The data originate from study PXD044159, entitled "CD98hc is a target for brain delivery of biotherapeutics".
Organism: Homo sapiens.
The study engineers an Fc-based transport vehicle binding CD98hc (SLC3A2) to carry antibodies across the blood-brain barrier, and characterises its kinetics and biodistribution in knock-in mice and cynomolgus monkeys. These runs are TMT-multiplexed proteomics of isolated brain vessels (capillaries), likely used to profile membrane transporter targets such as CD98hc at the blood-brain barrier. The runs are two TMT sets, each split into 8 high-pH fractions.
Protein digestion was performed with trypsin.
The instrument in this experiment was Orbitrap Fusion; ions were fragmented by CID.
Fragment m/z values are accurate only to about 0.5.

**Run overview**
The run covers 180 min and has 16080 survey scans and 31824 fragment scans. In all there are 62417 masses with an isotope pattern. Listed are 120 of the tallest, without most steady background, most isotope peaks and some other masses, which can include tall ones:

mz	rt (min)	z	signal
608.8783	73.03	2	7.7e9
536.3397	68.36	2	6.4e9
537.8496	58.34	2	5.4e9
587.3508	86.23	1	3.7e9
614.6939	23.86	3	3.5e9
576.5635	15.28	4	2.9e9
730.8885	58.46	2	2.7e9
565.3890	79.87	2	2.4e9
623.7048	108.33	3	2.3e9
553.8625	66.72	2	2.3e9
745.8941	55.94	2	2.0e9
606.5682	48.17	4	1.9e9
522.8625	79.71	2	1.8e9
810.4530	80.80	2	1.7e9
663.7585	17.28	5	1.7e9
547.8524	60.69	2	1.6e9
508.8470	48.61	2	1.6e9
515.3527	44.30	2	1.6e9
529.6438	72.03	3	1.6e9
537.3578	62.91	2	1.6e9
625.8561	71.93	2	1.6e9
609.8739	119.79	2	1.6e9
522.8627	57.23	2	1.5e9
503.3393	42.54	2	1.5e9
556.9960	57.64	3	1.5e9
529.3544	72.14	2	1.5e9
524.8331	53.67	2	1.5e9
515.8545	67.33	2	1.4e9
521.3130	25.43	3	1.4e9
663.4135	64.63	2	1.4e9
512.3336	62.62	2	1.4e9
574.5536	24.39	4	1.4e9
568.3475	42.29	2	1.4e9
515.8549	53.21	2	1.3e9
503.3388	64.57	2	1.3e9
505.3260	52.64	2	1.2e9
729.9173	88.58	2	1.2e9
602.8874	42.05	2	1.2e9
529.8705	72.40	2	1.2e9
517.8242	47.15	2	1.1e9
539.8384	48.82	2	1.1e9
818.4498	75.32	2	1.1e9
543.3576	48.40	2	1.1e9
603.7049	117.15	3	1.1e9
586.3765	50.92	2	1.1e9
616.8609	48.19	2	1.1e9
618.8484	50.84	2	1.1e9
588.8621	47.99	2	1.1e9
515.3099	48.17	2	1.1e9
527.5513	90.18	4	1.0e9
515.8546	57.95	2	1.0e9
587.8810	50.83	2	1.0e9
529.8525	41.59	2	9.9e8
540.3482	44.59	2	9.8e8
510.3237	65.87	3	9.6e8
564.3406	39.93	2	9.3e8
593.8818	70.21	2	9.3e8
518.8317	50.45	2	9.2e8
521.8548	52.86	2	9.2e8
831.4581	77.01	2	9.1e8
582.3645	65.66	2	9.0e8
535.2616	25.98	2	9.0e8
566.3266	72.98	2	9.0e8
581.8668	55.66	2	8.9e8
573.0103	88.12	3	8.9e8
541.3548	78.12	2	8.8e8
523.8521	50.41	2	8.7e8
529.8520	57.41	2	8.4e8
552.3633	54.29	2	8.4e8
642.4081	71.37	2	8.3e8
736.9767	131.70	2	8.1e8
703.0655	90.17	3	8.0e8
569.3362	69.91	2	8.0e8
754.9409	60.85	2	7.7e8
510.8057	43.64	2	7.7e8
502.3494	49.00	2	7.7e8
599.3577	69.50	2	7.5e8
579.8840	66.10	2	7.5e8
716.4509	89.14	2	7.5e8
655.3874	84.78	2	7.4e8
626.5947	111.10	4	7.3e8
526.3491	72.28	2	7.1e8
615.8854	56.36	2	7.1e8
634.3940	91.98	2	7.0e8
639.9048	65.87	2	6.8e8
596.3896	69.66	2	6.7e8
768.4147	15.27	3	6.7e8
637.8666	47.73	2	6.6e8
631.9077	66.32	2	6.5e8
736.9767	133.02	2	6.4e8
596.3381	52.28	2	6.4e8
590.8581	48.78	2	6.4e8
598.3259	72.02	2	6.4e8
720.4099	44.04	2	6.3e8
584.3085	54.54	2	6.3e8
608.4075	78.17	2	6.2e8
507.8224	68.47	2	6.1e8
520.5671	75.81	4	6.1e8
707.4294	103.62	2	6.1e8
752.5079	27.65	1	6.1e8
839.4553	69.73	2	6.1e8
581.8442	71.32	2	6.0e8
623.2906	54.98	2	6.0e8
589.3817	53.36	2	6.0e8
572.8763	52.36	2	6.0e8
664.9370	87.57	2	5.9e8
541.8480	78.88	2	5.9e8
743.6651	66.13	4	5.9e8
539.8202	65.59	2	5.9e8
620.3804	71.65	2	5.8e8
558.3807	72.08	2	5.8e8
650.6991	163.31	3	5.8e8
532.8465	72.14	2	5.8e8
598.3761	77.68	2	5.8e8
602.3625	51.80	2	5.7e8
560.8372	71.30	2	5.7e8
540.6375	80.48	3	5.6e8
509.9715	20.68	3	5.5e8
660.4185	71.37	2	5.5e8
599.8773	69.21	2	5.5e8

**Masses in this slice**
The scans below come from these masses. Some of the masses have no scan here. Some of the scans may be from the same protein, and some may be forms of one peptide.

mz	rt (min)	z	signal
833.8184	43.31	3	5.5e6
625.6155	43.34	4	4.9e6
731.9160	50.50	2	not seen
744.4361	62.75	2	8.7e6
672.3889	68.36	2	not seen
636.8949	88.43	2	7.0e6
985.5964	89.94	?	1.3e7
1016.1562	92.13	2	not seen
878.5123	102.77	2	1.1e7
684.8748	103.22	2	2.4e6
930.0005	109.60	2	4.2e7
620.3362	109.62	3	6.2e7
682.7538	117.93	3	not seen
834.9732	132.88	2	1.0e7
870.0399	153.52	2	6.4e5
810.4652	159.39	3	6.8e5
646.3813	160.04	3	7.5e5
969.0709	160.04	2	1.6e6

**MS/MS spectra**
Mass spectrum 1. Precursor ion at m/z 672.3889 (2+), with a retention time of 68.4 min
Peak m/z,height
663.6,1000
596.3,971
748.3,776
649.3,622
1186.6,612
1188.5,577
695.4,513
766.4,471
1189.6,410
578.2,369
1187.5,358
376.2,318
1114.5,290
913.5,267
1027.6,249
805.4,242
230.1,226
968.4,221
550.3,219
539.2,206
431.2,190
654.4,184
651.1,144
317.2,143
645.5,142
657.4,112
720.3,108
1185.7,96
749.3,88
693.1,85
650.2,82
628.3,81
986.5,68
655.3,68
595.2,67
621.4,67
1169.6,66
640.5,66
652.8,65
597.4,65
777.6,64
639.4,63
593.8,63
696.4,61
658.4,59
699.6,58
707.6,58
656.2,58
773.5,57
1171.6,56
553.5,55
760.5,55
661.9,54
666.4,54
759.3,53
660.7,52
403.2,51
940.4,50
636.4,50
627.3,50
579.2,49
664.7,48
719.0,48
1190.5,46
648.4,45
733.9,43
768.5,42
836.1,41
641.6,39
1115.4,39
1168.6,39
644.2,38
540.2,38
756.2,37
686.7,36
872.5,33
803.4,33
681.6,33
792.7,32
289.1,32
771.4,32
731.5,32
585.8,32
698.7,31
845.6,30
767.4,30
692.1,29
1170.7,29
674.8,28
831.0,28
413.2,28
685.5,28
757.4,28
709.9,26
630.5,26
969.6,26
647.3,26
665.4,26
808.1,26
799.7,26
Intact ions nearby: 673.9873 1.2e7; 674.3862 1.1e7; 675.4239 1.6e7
Sequences that fit: {"(tmt)-SNFAVGYK(tmt)": "99%"}
From: Non-selective voltage-gated ion channel VDAC1 (VDAC1, P21796)
Identified fragments: 289.1: a(1), 317.2: b(1), 376.2: y(1), 403.2: a(2), 413.2: b(2)-18, 431.2: b(2), 539.2: y(2), 540.2: y(2) isotope, 550.3: a(3), 578.2: b(3), 579.2: b(3) isotope, 596.3: y(3), 597.4: y(3) isotope, 649.3: b(4), 650.2: b(4) isotope, 663.6: precursor-18^2, 695.4: y(4), 696.4: y(4) isotope, 720.3: a(5), 748.3: b(5), 749.3: b(5) isotope, 766.4: y(5), 767.4: y(5) isotope, 805.4: b(6), 913.5: y(6), 968.4: b(7), 969.6: b(7) isotope, 1027.6: y(7)

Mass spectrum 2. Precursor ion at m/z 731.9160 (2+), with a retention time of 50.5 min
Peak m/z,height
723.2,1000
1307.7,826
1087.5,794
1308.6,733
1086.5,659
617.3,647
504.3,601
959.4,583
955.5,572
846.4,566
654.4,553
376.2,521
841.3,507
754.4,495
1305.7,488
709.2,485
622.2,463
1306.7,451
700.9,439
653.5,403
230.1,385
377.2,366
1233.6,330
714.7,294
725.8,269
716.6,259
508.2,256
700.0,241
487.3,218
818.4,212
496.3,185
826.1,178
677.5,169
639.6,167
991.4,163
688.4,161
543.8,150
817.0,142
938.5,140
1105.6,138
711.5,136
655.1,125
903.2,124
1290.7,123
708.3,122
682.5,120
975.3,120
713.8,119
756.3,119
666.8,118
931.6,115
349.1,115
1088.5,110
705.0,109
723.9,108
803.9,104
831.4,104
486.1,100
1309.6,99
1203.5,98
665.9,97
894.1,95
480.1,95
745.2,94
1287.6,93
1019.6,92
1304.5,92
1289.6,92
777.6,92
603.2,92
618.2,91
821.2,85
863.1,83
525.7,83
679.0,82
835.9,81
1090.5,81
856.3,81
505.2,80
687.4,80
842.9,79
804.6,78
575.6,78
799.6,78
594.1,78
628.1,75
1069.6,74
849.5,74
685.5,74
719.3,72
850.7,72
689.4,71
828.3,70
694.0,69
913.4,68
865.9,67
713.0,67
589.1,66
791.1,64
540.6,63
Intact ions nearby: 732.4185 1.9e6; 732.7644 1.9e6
Sequences that fit: {"(tmt)-FMNSHLQK(tmt)": "99%"}
From: Probable ATP-dependent RNA helicase DDX6 (DDX6, P26196)
Identified fragments: 349.1: a(1), 376.2: y(1), 480.1: a(2) or b(6)^2, 487.3: y(2)-17, 504.3: y(2), 505.2: y(2) isotope, 508.2: b(2), 543.8: y(7)^2, 594.1: a(3), 617.3: y(3), 618.2: y(3) isotope, 622.2: b(3), 709.2: b(4), 723.2: precursor-18^2, 754.4: y(4), 818.4: a(5), 828.3: b(5)-18, 841.3: y(5), 846.4: b(5), 955.5: y(6), 959.4: b(6), 1086.5: y(7), 1087.5: b(7), 1088.5: b(7) isotope

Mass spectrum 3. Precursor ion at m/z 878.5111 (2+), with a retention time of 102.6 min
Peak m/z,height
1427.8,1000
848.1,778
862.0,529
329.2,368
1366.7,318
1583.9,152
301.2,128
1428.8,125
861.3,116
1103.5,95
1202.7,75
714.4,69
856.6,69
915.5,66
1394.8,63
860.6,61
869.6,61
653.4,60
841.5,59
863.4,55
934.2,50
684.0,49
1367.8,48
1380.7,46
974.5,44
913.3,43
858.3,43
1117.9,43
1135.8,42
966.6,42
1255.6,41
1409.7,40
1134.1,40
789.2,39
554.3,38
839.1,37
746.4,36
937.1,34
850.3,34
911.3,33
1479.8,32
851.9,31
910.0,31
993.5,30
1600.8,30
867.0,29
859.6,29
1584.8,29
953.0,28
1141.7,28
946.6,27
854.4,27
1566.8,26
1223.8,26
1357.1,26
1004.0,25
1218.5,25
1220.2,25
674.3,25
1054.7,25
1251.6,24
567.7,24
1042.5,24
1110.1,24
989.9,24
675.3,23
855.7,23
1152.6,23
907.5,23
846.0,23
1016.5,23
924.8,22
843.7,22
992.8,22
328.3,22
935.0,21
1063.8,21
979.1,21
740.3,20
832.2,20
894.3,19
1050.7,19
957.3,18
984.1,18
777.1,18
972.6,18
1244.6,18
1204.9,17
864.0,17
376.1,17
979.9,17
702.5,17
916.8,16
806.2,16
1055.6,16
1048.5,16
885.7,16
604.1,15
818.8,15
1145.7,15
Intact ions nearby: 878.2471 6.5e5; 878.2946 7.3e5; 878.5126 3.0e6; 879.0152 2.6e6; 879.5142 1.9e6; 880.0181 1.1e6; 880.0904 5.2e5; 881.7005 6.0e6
Sequences that fit: unknown

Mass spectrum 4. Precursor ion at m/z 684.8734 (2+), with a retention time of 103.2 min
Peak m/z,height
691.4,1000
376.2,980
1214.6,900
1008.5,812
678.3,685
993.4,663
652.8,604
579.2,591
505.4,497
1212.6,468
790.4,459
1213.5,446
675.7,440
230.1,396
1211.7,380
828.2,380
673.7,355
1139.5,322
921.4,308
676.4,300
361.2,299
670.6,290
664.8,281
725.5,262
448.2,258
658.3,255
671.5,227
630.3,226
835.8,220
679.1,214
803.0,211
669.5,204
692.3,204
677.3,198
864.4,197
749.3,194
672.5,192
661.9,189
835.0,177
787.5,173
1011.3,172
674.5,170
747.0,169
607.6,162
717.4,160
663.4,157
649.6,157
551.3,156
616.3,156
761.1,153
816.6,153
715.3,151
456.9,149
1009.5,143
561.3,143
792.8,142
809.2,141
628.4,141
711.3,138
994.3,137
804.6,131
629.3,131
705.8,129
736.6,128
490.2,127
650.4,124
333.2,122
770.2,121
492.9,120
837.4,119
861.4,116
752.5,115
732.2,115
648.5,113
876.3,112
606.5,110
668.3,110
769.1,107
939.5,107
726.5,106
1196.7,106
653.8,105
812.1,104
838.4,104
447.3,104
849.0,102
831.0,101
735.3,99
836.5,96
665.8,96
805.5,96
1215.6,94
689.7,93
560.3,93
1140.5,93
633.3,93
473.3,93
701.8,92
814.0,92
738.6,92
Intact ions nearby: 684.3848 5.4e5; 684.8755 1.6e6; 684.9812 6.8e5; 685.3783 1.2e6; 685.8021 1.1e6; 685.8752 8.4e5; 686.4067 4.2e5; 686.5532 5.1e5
Sequences that fit: {"(tmt)-MSMVWEK(tmt)": "99%"}
From: Dihydropyrimidinase-related protein 4 (DPYSL4, O14531)
Identified fragments: 333.2: a(1), 361.2: b(1), 376.2: y(1), 448.2: b(2), 505.4: y(2), 551.3: a(3), 561.3: b(3)-18, 579.2: b(3), 675.7: precursor-18^2, 678.3: b(4), 691.4: y(3), 692.3: y(3) isotope, 790.4: y(4), 864.4: b(5), 921.4: y(5), 993.4: b(6), 994.3: b(6) isotope, 1008.5: y(6), 1009.5: y(6) isotope

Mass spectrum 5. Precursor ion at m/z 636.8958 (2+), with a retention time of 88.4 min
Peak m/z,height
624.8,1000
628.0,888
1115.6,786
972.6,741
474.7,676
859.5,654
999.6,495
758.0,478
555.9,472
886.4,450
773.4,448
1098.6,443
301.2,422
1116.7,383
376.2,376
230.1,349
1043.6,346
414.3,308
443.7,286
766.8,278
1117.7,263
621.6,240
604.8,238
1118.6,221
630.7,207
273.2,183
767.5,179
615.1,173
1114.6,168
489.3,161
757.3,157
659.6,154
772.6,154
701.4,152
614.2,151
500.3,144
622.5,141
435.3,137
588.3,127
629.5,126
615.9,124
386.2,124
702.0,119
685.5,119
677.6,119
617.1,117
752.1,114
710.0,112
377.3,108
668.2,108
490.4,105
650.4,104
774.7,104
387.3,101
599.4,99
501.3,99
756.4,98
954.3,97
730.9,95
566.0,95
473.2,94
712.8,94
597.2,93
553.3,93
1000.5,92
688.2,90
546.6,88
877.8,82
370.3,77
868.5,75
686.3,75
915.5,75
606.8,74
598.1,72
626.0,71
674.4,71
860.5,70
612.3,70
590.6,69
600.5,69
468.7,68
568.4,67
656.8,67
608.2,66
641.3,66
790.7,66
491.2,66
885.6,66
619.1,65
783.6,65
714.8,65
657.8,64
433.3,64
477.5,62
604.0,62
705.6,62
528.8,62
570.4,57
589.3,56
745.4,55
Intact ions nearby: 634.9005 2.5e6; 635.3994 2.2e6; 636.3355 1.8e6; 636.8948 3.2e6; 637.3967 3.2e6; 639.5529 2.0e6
Sequences that fit: {"(tmt)-AISSANLLVR": "99%"}
From: Echinoderm microtubule-associated protein-like 3 (EML3, Q32P44)
Identified fragments: 273.2: a(1), 301.2: b(1), 370.3: y(3)-17, 386.2: a(2), 414.3: b(2), 500.3: y(4), 501.3: b(3), 570.4: b(4)-18, 588.3: b(4), 589.3: b(4) isotope, 628.0: precursor-18^2, 641.3: b(5)-18, 685.5: y(6), 745.4: a(6), 756.4: b(6)-17, 773.4: b(6), 859.5: y(8), 860.5: y(8) isotope, 868.5: b(7)-18, 886.4: b(7), 972.6: y(9), 999.6: b(8), 1000.5: b(8) isotope, 1098.6: b(9)

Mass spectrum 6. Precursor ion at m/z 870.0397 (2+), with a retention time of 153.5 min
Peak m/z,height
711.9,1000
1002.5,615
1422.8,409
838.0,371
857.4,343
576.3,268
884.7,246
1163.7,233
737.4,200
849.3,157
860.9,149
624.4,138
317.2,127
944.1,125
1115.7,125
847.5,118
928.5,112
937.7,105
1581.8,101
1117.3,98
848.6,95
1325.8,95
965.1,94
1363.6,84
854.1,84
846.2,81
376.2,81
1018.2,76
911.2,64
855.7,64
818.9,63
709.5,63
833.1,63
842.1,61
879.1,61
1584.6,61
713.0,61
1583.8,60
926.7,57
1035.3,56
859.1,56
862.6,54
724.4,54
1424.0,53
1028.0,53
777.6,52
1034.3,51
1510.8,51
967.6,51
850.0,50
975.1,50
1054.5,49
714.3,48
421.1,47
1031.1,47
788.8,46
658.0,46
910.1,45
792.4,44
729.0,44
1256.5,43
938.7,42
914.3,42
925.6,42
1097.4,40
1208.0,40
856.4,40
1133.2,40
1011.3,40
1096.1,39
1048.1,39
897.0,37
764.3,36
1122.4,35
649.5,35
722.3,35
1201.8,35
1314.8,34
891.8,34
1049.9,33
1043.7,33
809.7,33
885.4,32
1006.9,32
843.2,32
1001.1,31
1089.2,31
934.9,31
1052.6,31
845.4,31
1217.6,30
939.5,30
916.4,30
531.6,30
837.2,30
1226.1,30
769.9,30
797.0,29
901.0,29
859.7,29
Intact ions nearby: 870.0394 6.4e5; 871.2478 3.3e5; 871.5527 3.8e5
Sequences that fit: {"(tmt)-SPPILPTLDSLK(tmt)": "98%"}
From: Poly(A) RNA polymerase, mitochondrial (MTPAP, Q9NVV4)
Identified fragments: 317.2: b(1), 376.2: y(1), 576.3: y(3), 624.4: b(4), 709.5: a(5), 711.9: y(11)^2, 737.4: b(5), 860.9: precursor-18^2, 1002.5: y(7), 1115.7: y(8), 1163.7: b(9), 1325.8: y(10), 1363.6: b(11), 1422.8: y(11)

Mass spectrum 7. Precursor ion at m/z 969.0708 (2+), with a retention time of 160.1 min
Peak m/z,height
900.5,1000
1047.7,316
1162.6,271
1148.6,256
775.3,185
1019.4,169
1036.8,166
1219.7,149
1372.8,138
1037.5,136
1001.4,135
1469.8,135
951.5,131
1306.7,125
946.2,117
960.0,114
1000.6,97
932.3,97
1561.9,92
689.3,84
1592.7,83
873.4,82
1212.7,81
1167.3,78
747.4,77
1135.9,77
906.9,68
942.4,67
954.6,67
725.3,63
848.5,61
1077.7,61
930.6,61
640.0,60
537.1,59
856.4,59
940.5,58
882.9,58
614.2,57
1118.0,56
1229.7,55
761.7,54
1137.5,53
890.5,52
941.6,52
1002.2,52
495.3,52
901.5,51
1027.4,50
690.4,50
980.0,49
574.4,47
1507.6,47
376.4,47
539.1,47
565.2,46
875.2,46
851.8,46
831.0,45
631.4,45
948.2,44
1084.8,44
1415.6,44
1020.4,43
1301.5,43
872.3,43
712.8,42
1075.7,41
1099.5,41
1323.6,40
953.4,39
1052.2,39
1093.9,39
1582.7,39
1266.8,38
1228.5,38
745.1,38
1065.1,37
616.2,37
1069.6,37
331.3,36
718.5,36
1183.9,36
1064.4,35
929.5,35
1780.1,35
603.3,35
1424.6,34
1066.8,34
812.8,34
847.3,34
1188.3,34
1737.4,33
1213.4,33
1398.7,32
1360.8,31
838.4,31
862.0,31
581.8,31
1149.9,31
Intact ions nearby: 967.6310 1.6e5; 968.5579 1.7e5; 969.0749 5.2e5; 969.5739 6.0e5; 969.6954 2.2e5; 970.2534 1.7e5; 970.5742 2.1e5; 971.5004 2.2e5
Sequences that fit: {"QILLYSATFPLSVQK(tmt)": "99%"}
From: Probable ATP-dependent RNA helicase DDX6 (DDX6, P26196)
Identified fragments: 631.4: b(5), 848.5: y(13)^2, 873.4: b(8)-17, 890.5: b(8), 900.5: y(6), 901.5: y(6) isotope, 960.0: precursor-18^2, 1019.4: b(9)-18, 1037.5: b(9), 1047.7: y(7), 1148.6: y(8), 1219.7: y(9), 1229.7: b(11)-18, 1306.7: y(10), 1469.8: y(11), 1561.9: b(14)

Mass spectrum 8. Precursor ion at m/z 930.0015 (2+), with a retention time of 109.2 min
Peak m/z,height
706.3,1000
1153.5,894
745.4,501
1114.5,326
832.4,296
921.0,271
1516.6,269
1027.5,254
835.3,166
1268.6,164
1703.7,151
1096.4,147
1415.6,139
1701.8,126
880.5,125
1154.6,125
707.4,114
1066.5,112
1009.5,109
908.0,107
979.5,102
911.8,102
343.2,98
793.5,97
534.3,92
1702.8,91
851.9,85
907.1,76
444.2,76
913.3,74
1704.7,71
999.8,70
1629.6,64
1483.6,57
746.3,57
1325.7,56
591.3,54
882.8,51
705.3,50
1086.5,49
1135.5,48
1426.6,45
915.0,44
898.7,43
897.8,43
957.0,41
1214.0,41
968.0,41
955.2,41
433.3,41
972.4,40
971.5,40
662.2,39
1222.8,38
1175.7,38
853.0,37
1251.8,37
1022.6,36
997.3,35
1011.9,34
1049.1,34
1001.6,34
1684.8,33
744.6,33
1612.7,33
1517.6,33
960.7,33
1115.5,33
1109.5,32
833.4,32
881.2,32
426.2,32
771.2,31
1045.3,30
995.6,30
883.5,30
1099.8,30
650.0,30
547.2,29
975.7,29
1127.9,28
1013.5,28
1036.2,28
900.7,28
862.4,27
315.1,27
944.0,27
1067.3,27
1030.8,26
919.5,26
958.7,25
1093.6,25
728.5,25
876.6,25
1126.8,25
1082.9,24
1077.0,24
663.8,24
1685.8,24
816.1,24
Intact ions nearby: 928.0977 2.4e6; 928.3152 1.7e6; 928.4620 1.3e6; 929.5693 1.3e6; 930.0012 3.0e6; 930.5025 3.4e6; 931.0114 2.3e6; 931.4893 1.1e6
Sequences that fit: {"(tmt)-LTFDSSFSPNTGK(tmt)": "99%"}
From: Non-selective voltage-gated ion channel VDAC1 (VDAC1, P21796)
Identified fragments: 315.1: a(1), 343.2: b(1), 426.2: b(2)-18, 433.3: y(2), 444.2: b(2), 534.3: y(3), 591.3: b(3), 706.3: b(4), 707.4: b(4) isotope, 745.4: y(5), 746.3: y(5) isotope, 793.5: b(5), 832.4: y(6), 833.4: y(6) isotope, 862.4: b(6)-18, 880.5: b(6), 921.0: precursor-18^2, 979.5: y(7), 1009.5: b(7)-18, 1027.5: b(7), 1066.5: y(8), 1067.3: y(8) isotope, 1086.5: a(8), 1096.4: b(8)-18, 1114.5: b(8), 1115.5: b(8) isotope, 1135.5: y(9)-18, 1153.5: y(9), 1154.6: y(9) isotope, 1268.6: y(10), 1325.7: b(10), 1415.6: y(11), 1426.6: b(11), 1483.6: b(12), 1516.6: y(12), 1517.6: y(12) isotope

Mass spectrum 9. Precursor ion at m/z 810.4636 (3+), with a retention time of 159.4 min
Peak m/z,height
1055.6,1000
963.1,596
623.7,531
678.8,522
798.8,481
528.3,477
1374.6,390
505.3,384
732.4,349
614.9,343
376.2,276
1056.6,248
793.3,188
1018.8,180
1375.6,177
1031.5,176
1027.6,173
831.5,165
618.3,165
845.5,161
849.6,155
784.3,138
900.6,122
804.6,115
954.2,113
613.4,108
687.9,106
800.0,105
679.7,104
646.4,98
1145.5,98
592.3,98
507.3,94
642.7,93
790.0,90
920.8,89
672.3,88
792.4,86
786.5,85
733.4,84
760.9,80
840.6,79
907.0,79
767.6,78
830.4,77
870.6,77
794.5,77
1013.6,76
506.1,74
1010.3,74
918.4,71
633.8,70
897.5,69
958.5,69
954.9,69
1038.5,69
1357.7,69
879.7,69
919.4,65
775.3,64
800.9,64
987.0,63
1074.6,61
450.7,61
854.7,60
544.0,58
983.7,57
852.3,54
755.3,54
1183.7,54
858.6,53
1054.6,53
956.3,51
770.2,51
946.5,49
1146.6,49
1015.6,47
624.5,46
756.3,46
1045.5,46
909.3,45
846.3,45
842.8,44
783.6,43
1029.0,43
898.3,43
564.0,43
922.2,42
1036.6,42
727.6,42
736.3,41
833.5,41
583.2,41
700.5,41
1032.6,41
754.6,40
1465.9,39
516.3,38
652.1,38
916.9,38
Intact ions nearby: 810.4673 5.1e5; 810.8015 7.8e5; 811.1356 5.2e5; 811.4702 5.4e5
Sequences that fit: {"(tmt)-QALASMSLNTQPILNLEK(tmt)": "99%"}
From: MAP kinase-activating death domain protein (MADD, Q8WXG6)
Identified fragments: 376.2: y(1), 505.3: y(2), 506.1: y(2) isotope, 528.3: y(7)^2, 592.3: y(8)^2, 613.4: b(4), 614.9: b(10)-18^2, 618.3: y(3), 623.7: b(10)^2, 642.7: y(9)^2, 678.8: b(11)-18^2, 687.9: b(11)^2, 732.4: y(4), 733.4: y(4) isotope, 736.3: b(12)^2, 784.3: b(13)-18^2 or b(13)-17^2, 793.3: b(13)^2, 804.6: precursor-18^3, 831.5: b(6), 845.5: y(5), 846.3: y(5) isotope, 849.6: b(14)^2, 918.4: b(7), 954.2: b(16)-18^2, 958.5: y(6), 963.1: b(16)^2, 1027.6: b(17)^2 or y(17)-18^2, 1031.5: b(8), 1032.6: b(8) isotope, 1036.6: y(17)^2, 1055.6: y(7), 1056.6: y(7) isotope, 1145.5: b(9), 1146.6: b(9) isotope, 1183.7: y(8), 1357.7: b(11)-17, 1374.6: b(11), 1375.6: b(11) isotope

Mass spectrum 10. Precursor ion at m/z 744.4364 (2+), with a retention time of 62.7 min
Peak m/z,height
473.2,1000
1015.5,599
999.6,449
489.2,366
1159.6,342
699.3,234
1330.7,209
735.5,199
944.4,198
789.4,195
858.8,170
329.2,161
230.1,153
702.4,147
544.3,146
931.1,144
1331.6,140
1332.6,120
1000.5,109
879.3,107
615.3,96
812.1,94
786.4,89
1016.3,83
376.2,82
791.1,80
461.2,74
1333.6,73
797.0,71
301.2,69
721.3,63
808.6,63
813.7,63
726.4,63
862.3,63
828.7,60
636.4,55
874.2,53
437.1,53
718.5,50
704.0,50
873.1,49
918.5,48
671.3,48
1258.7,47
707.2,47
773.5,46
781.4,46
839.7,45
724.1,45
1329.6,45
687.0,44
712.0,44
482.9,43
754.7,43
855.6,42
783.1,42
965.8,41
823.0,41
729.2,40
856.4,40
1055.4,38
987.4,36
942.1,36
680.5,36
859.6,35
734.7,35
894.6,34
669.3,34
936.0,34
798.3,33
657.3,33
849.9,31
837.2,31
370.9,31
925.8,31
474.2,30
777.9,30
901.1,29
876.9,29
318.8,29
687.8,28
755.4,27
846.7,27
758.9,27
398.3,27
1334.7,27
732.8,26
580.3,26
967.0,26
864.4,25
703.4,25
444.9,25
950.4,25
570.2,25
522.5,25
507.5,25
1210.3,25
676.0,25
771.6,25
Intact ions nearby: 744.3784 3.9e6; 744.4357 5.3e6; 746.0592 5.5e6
Sequences that fit: {"(tmt)-VC(cam)PISSAAPK(tmt)": "99%"}
From: FYVE, RhoGEF and PH domain-containing protein 5 (FGD5, Q6ZNL6)
Identified fragments: 301.2: a(1), 329.2: b(1), 376.2: y(1), 461.2: a(2), 473.2: y(2), 474.2: y(2) isotope, 489.2: b(2), 544.3: y(3), 615.3: y(4), 671.3: a(4), 699.3: b(4), 702.4: y(5), 703.4: y(5) isotope, 735.5: precursor-18^2, 786.4: b(5), 789.4: y(6), 944.4: b(7), 999.6: y(8), 1000.5: y(8) isotope, 1015.5: b(8), 1016.3: b(8) isotope, 1159.6: y(9)

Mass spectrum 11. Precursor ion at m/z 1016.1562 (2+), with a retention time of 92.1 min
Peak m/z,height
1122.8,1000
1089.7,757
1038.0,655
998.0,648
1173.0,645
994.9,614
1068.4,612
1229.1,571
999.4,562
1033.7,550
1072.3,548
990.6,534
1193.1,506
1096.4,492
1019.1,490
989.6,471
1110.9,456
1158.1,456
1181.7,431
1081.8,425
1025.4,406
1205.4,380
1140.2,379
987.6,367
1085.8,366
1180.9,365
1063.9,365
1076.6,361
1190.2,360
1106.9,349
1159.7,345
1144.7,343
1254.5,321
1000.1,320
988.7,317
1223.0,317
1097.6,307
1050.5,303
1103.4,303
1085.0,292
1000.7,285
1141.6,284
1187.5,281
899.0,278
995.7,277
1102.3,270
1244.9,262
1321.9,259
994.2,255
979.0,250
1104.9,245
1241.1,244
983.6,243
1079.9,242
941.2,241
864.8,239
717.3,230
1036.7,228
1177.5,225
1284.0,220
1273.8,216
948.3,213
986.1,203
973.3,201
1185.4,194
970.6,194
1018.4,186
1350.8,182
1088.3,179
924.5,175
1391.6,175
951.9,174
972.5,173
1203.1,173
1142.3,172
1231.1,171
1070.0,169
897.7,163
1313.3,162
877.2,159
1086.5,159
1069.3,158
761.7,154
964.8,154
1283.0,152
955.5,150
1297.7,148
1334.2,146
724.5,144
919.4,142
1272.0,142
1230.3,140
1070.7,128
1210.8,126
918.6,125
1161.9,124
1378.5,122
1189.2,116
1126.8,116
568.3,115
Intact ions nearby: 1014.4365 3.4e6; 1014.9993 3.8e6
Sequences that fit: no reliable match

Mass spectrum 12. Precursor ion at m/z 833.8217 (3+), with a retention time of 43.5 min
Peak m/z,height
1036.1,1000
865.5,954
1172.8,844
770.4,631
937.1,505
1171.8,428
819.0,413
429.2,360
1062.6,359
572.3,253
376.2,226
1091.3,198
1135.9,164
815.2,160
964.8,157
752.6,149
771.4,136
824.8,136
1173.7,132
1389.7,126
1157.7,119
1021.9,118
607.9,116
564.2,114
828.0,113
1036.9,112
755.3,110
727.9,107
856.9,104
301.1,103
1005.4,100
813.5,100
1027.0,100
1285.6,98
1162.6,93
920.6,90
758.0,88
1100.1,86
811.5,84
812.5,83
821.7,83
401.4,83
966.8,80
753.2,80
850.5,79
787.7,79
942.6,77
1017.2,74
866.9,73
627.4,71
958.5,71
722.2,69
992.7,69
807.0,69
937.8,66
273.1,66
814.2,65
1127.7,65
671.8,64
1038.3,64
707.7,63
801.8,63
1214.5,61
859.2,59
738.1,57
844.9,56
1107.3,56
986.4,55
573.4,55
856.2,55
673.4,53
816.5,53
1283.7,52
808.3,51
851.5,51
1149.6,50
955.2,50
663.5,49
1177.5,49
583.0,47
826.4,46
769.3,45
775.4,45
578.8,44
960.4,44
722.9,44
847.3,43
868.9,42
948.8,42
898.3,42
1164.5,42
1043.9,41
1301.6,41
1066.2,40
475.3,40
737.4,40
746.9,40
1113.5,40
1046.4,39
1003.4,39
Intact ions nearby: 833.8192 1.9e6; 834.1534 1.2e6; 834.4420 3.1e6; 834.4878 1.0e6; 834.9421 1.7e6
Sequences that fit: {"(tmt)-AQPTPSSSATQSK(tmt)PTPVK(tmt)": "99%"}
From: WD repeat-containing protein 5 (WDR5, P61964)
Identified fragments: 273.1: a(1), 301.1: b(1), 376.2: y(1), 429.2: b(2), 475.3: y(2), 572.3: y(3), 573.4: y(3) isotope, 607.9: y(7)^2, 627.4: b(4), 673.4: y(4), 758.0: y(10)^2, 770.4: y(5), 771.4: y(5) isotope, 811.5: b(6), 828.0: precursor-18^3, 844.9: y(12)^2, 856.9: b(13)-17^2 or b(13)-18^2, 865.5: b(13)^2, 937.1: y(14)^2, 964.8: b(15)^2, 1036.1: y(16)^2, 1062.6: b(17)^2, 1100.1: y(17)^2, 1127.7: y(6), 1285.6: b(11)

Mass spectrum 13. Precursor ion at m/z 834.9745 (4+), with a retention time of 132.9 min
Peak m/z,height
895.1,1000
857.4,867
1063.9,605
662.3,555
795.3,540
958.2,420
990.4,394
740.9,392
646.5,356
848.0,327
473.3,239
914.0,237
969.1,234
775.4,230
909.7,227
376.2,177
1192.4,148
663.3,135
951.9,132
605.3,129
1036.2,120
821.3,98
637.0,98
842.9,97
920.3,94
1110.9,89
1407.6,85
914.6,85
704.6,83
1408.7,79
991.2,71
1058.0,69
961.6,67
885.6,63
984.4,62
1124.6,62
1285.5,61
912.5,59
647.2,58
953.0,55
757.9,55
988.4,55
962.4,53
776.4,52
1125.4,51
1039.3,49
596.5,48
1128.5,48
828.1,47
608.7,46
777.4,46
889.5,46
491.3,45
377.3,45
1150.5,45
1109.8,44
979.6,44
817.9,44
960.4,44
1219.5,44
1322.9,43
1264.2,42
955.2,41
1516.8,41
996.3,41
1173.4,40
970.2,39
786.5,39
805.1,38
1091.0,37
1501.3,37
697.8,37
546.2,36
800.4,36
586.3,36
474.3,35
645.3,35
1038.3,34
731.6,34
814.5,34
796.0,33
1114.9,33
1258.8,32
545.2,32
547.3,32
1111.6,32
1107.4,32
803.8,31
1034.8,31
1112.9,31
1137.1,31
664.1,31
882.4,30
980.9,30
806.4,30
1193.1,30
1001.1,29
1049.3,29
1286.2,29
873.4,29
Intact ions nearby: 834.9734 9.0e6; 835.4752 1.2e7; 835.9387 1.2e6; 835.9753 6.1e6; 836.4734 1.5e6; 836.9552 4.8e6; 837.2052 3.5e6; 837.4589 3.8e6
Sequences that fit: no reliable match

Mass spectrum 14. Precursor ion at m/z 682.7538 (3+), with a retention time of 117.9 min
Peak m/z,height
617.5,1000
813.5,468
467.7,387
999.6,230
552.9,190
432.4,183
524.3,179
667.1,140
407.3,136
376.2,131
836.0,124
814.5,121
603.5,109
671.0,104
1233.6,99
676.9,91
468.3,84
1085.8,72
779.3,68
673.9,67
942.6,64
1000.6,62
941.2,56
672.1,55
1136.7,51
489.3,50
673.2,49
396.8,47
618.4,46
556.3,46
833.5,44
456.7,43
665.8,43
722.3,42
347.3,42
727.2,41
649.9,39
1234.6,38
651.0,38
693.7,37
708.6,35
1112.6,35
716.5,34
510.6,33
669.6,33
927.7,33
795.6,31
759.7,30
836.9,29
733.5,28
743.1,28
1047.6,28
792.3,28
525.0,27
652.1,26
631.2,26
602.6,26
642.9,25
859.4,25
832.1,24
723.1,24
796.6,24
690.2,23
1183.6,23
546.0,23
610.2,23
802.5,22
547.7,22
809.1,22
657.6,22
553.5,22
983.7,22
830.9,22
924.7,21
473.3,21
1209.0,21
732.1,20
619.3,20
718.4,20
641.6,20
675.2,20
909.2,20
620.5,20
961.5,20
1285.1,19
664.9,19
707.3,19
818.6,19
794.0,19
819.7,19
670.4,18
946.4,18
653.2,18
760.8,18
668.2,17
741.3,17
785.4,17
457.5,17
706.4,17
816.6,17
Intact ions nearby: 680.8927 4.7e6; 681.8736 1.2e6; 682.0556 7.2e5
Sequences that fit: {"(tmt)-GIVGHVAALGEPLNIK(tmt)": "99%"}
From: cGMP-specific 3',5'-cyclic phosphodiesterase (PDE5A, O76074)
Identified fragments: 376.2: y(1), 407.3: y(5)^2, 432.4: b(7)^2, 467.7: b(8)^2, 489.3: y(2), 524.3: b(9)^2, 552.9: b(10)^2, 556.3: b(4), 603.5: y(3), 617.5: b(11)^2, 676.9: precursor-18^3, 716.5: y(4), 813.5: y(5), 814.5: y(5) isotope, 836.0: b(15)^2, 942.6: y(6), 999.6: y(7), 1000.6: y(7) isotope, 1047.6: b(9), 1112.6: y(8), 1183.6: y(9), 1233.6: b(11), 1234.6: b(11) isotope

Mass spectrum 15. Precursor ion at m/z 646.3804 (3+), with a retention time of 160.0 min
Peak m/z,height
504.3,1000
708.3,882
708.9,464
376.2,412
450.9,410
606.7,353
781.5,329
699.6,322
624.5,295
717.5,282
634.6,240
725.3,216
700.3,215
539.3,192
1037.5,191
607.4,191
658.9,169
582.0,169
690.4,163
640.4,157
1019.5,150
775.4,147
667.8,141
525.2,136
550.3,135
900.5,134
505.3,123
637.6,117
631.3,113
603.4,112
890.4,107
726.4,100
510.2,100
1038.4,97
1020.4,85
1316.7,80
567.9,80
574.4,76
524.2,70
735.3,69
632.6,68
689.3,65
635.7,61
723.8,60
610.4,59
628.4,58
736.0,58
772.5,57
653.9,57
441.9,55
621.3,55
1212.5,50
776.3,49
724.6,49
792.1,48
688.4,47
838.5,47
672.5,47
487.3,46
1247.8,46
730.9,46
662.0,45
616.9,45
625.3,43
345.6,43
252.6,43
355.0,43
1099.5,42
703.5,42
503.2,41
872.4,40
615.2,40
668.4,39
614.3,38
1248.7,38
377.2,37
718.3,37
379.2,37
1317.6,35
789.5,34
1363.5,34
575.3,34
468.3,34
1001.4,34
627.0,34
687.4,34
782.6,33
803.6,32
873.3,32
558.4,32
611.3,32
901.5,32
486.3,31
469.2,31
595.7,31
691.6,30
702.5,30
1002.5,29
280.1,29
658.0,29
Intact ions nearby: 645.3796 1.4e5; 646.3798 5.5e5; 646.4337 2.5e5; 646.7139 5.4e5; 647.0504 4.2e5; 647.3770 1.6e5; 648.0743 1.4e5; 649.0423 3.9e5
The same neutral mass as scan 7, in a different charge state and at about the same time. Recurring here: scan 7's b(5), b(8), b(9) and y(6).
Sequences that fit: {"QILLYSATFPLSVQK(tmt)": "99%"}
From: Probable ATP-dependent RNA helicase DDX6 (DDX6, P26196)
Identified fragments: 376.2: y(1), 377.2: y(1) isotope, 450.9: y(6)^2, 468.3: b(4), 487.3: y(2)-17, 504.3: y(2), 505.3: y(2) isotope, 510.2: b(9)-18^2, 603.4: y(3), 610.4: y(9)^2, 614.3: b(5)-17, 624.5: b(11)^2, 631.3: b(5), 640.4: precursor-18^3, 653.9: y(10)^2, 658.9: b(12)-18^2, 667.8: b(12)^2, 672.5: y(4)-18, 690.4: y(4), 691.6: y(4) isotope, 700.3: b(6)-18, 708.3: b(13)-18^2, 717.5: b(13)^2, 781.5: b(14)^2, 789.5: b(7), 792.1: y(12)^2, 803.6: y(5), 890.4: b(8), 900.5: y(6), 901.5: y(6) isotope, 1019.5: b(9)-18, 1020.4: b(9)-18 isotope, 1037.5: b(9), 1038.4: b(9) isotope, 1247.8: b(11), 1248.7: b(11) isotope, 1316.7: b(12)-18, 1317.6: b(12)-18 isotope

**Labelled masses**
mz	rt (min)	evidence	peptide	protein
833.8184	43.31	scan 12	(tmt)-AQPTPSSSATQSK(tmt)PTPVK(tmt)	WDR5
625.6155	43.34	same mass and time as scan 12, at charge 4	(tmt)-AQPTPSSSATQSK(tmt)PTPVK(tmt)	WDR5
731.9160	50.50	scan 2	(tmt)-FMNSHLQK(tmt)	DDX6
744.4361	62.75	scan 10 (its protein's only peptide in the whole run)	(tmt)-VC(cam)PISSAAPK(tmt)	FGD5 (rests on one peptide)
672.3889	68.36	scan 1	(tmt)-SNFAVGYK(tmt)	VDAC1
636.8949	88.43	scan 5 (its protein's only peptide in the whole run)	(tmt)-AISSANLLVR	EML3 (rests on one peptide)
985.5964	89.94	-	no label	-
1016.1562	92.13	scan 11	no label	-
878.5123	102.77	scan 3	no label	-
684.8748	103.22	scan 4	(tmt)-MSMVWEK(tmt)	DPYSL4
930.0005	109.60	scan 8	(tmt)-LTFDSSFSPNTGK(tmt)	VDAC1
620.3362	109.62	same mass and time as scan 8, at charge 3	(tmt)-LTFDSSFSPNTGK(tmt)	VDAC1
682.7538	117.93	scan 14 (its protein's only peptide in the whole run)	(tmt)-GIVGHVAALGEPLNIK(tmt)	PDE5A (rests on one peptide)
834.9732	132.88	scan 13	no label	-
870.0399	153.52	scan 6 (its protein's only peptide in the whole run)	(tmt)-SPPILPTLDSLK(tmt)	MTPAP (rests on one peptide)
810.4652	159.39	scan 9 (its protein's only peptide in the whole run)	(tmt)-QALASMSLNTQPILNLEK(tmt)	MADD (rests on one peptide)
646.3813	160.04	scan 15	QILLYSATFPLSVQK(tmt)	DDX6
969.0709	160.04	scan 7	QILLYSATFPLSVQK(tmt)	DDX6

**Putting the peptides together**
- Scans 1 and 8: 2 peptides of Non-selective voltage-gated ion channel VDAC1 (VDAC1, P21796). These scans cover residues 97-109 and 167-174 of its 283 residues.
- Scans 2, 7 and 15: 2 peptides of Probable ATP-dependent RNA helicase DDX6 (DDX6, P26196). These scans cover residues 272-294 of its 483 residues.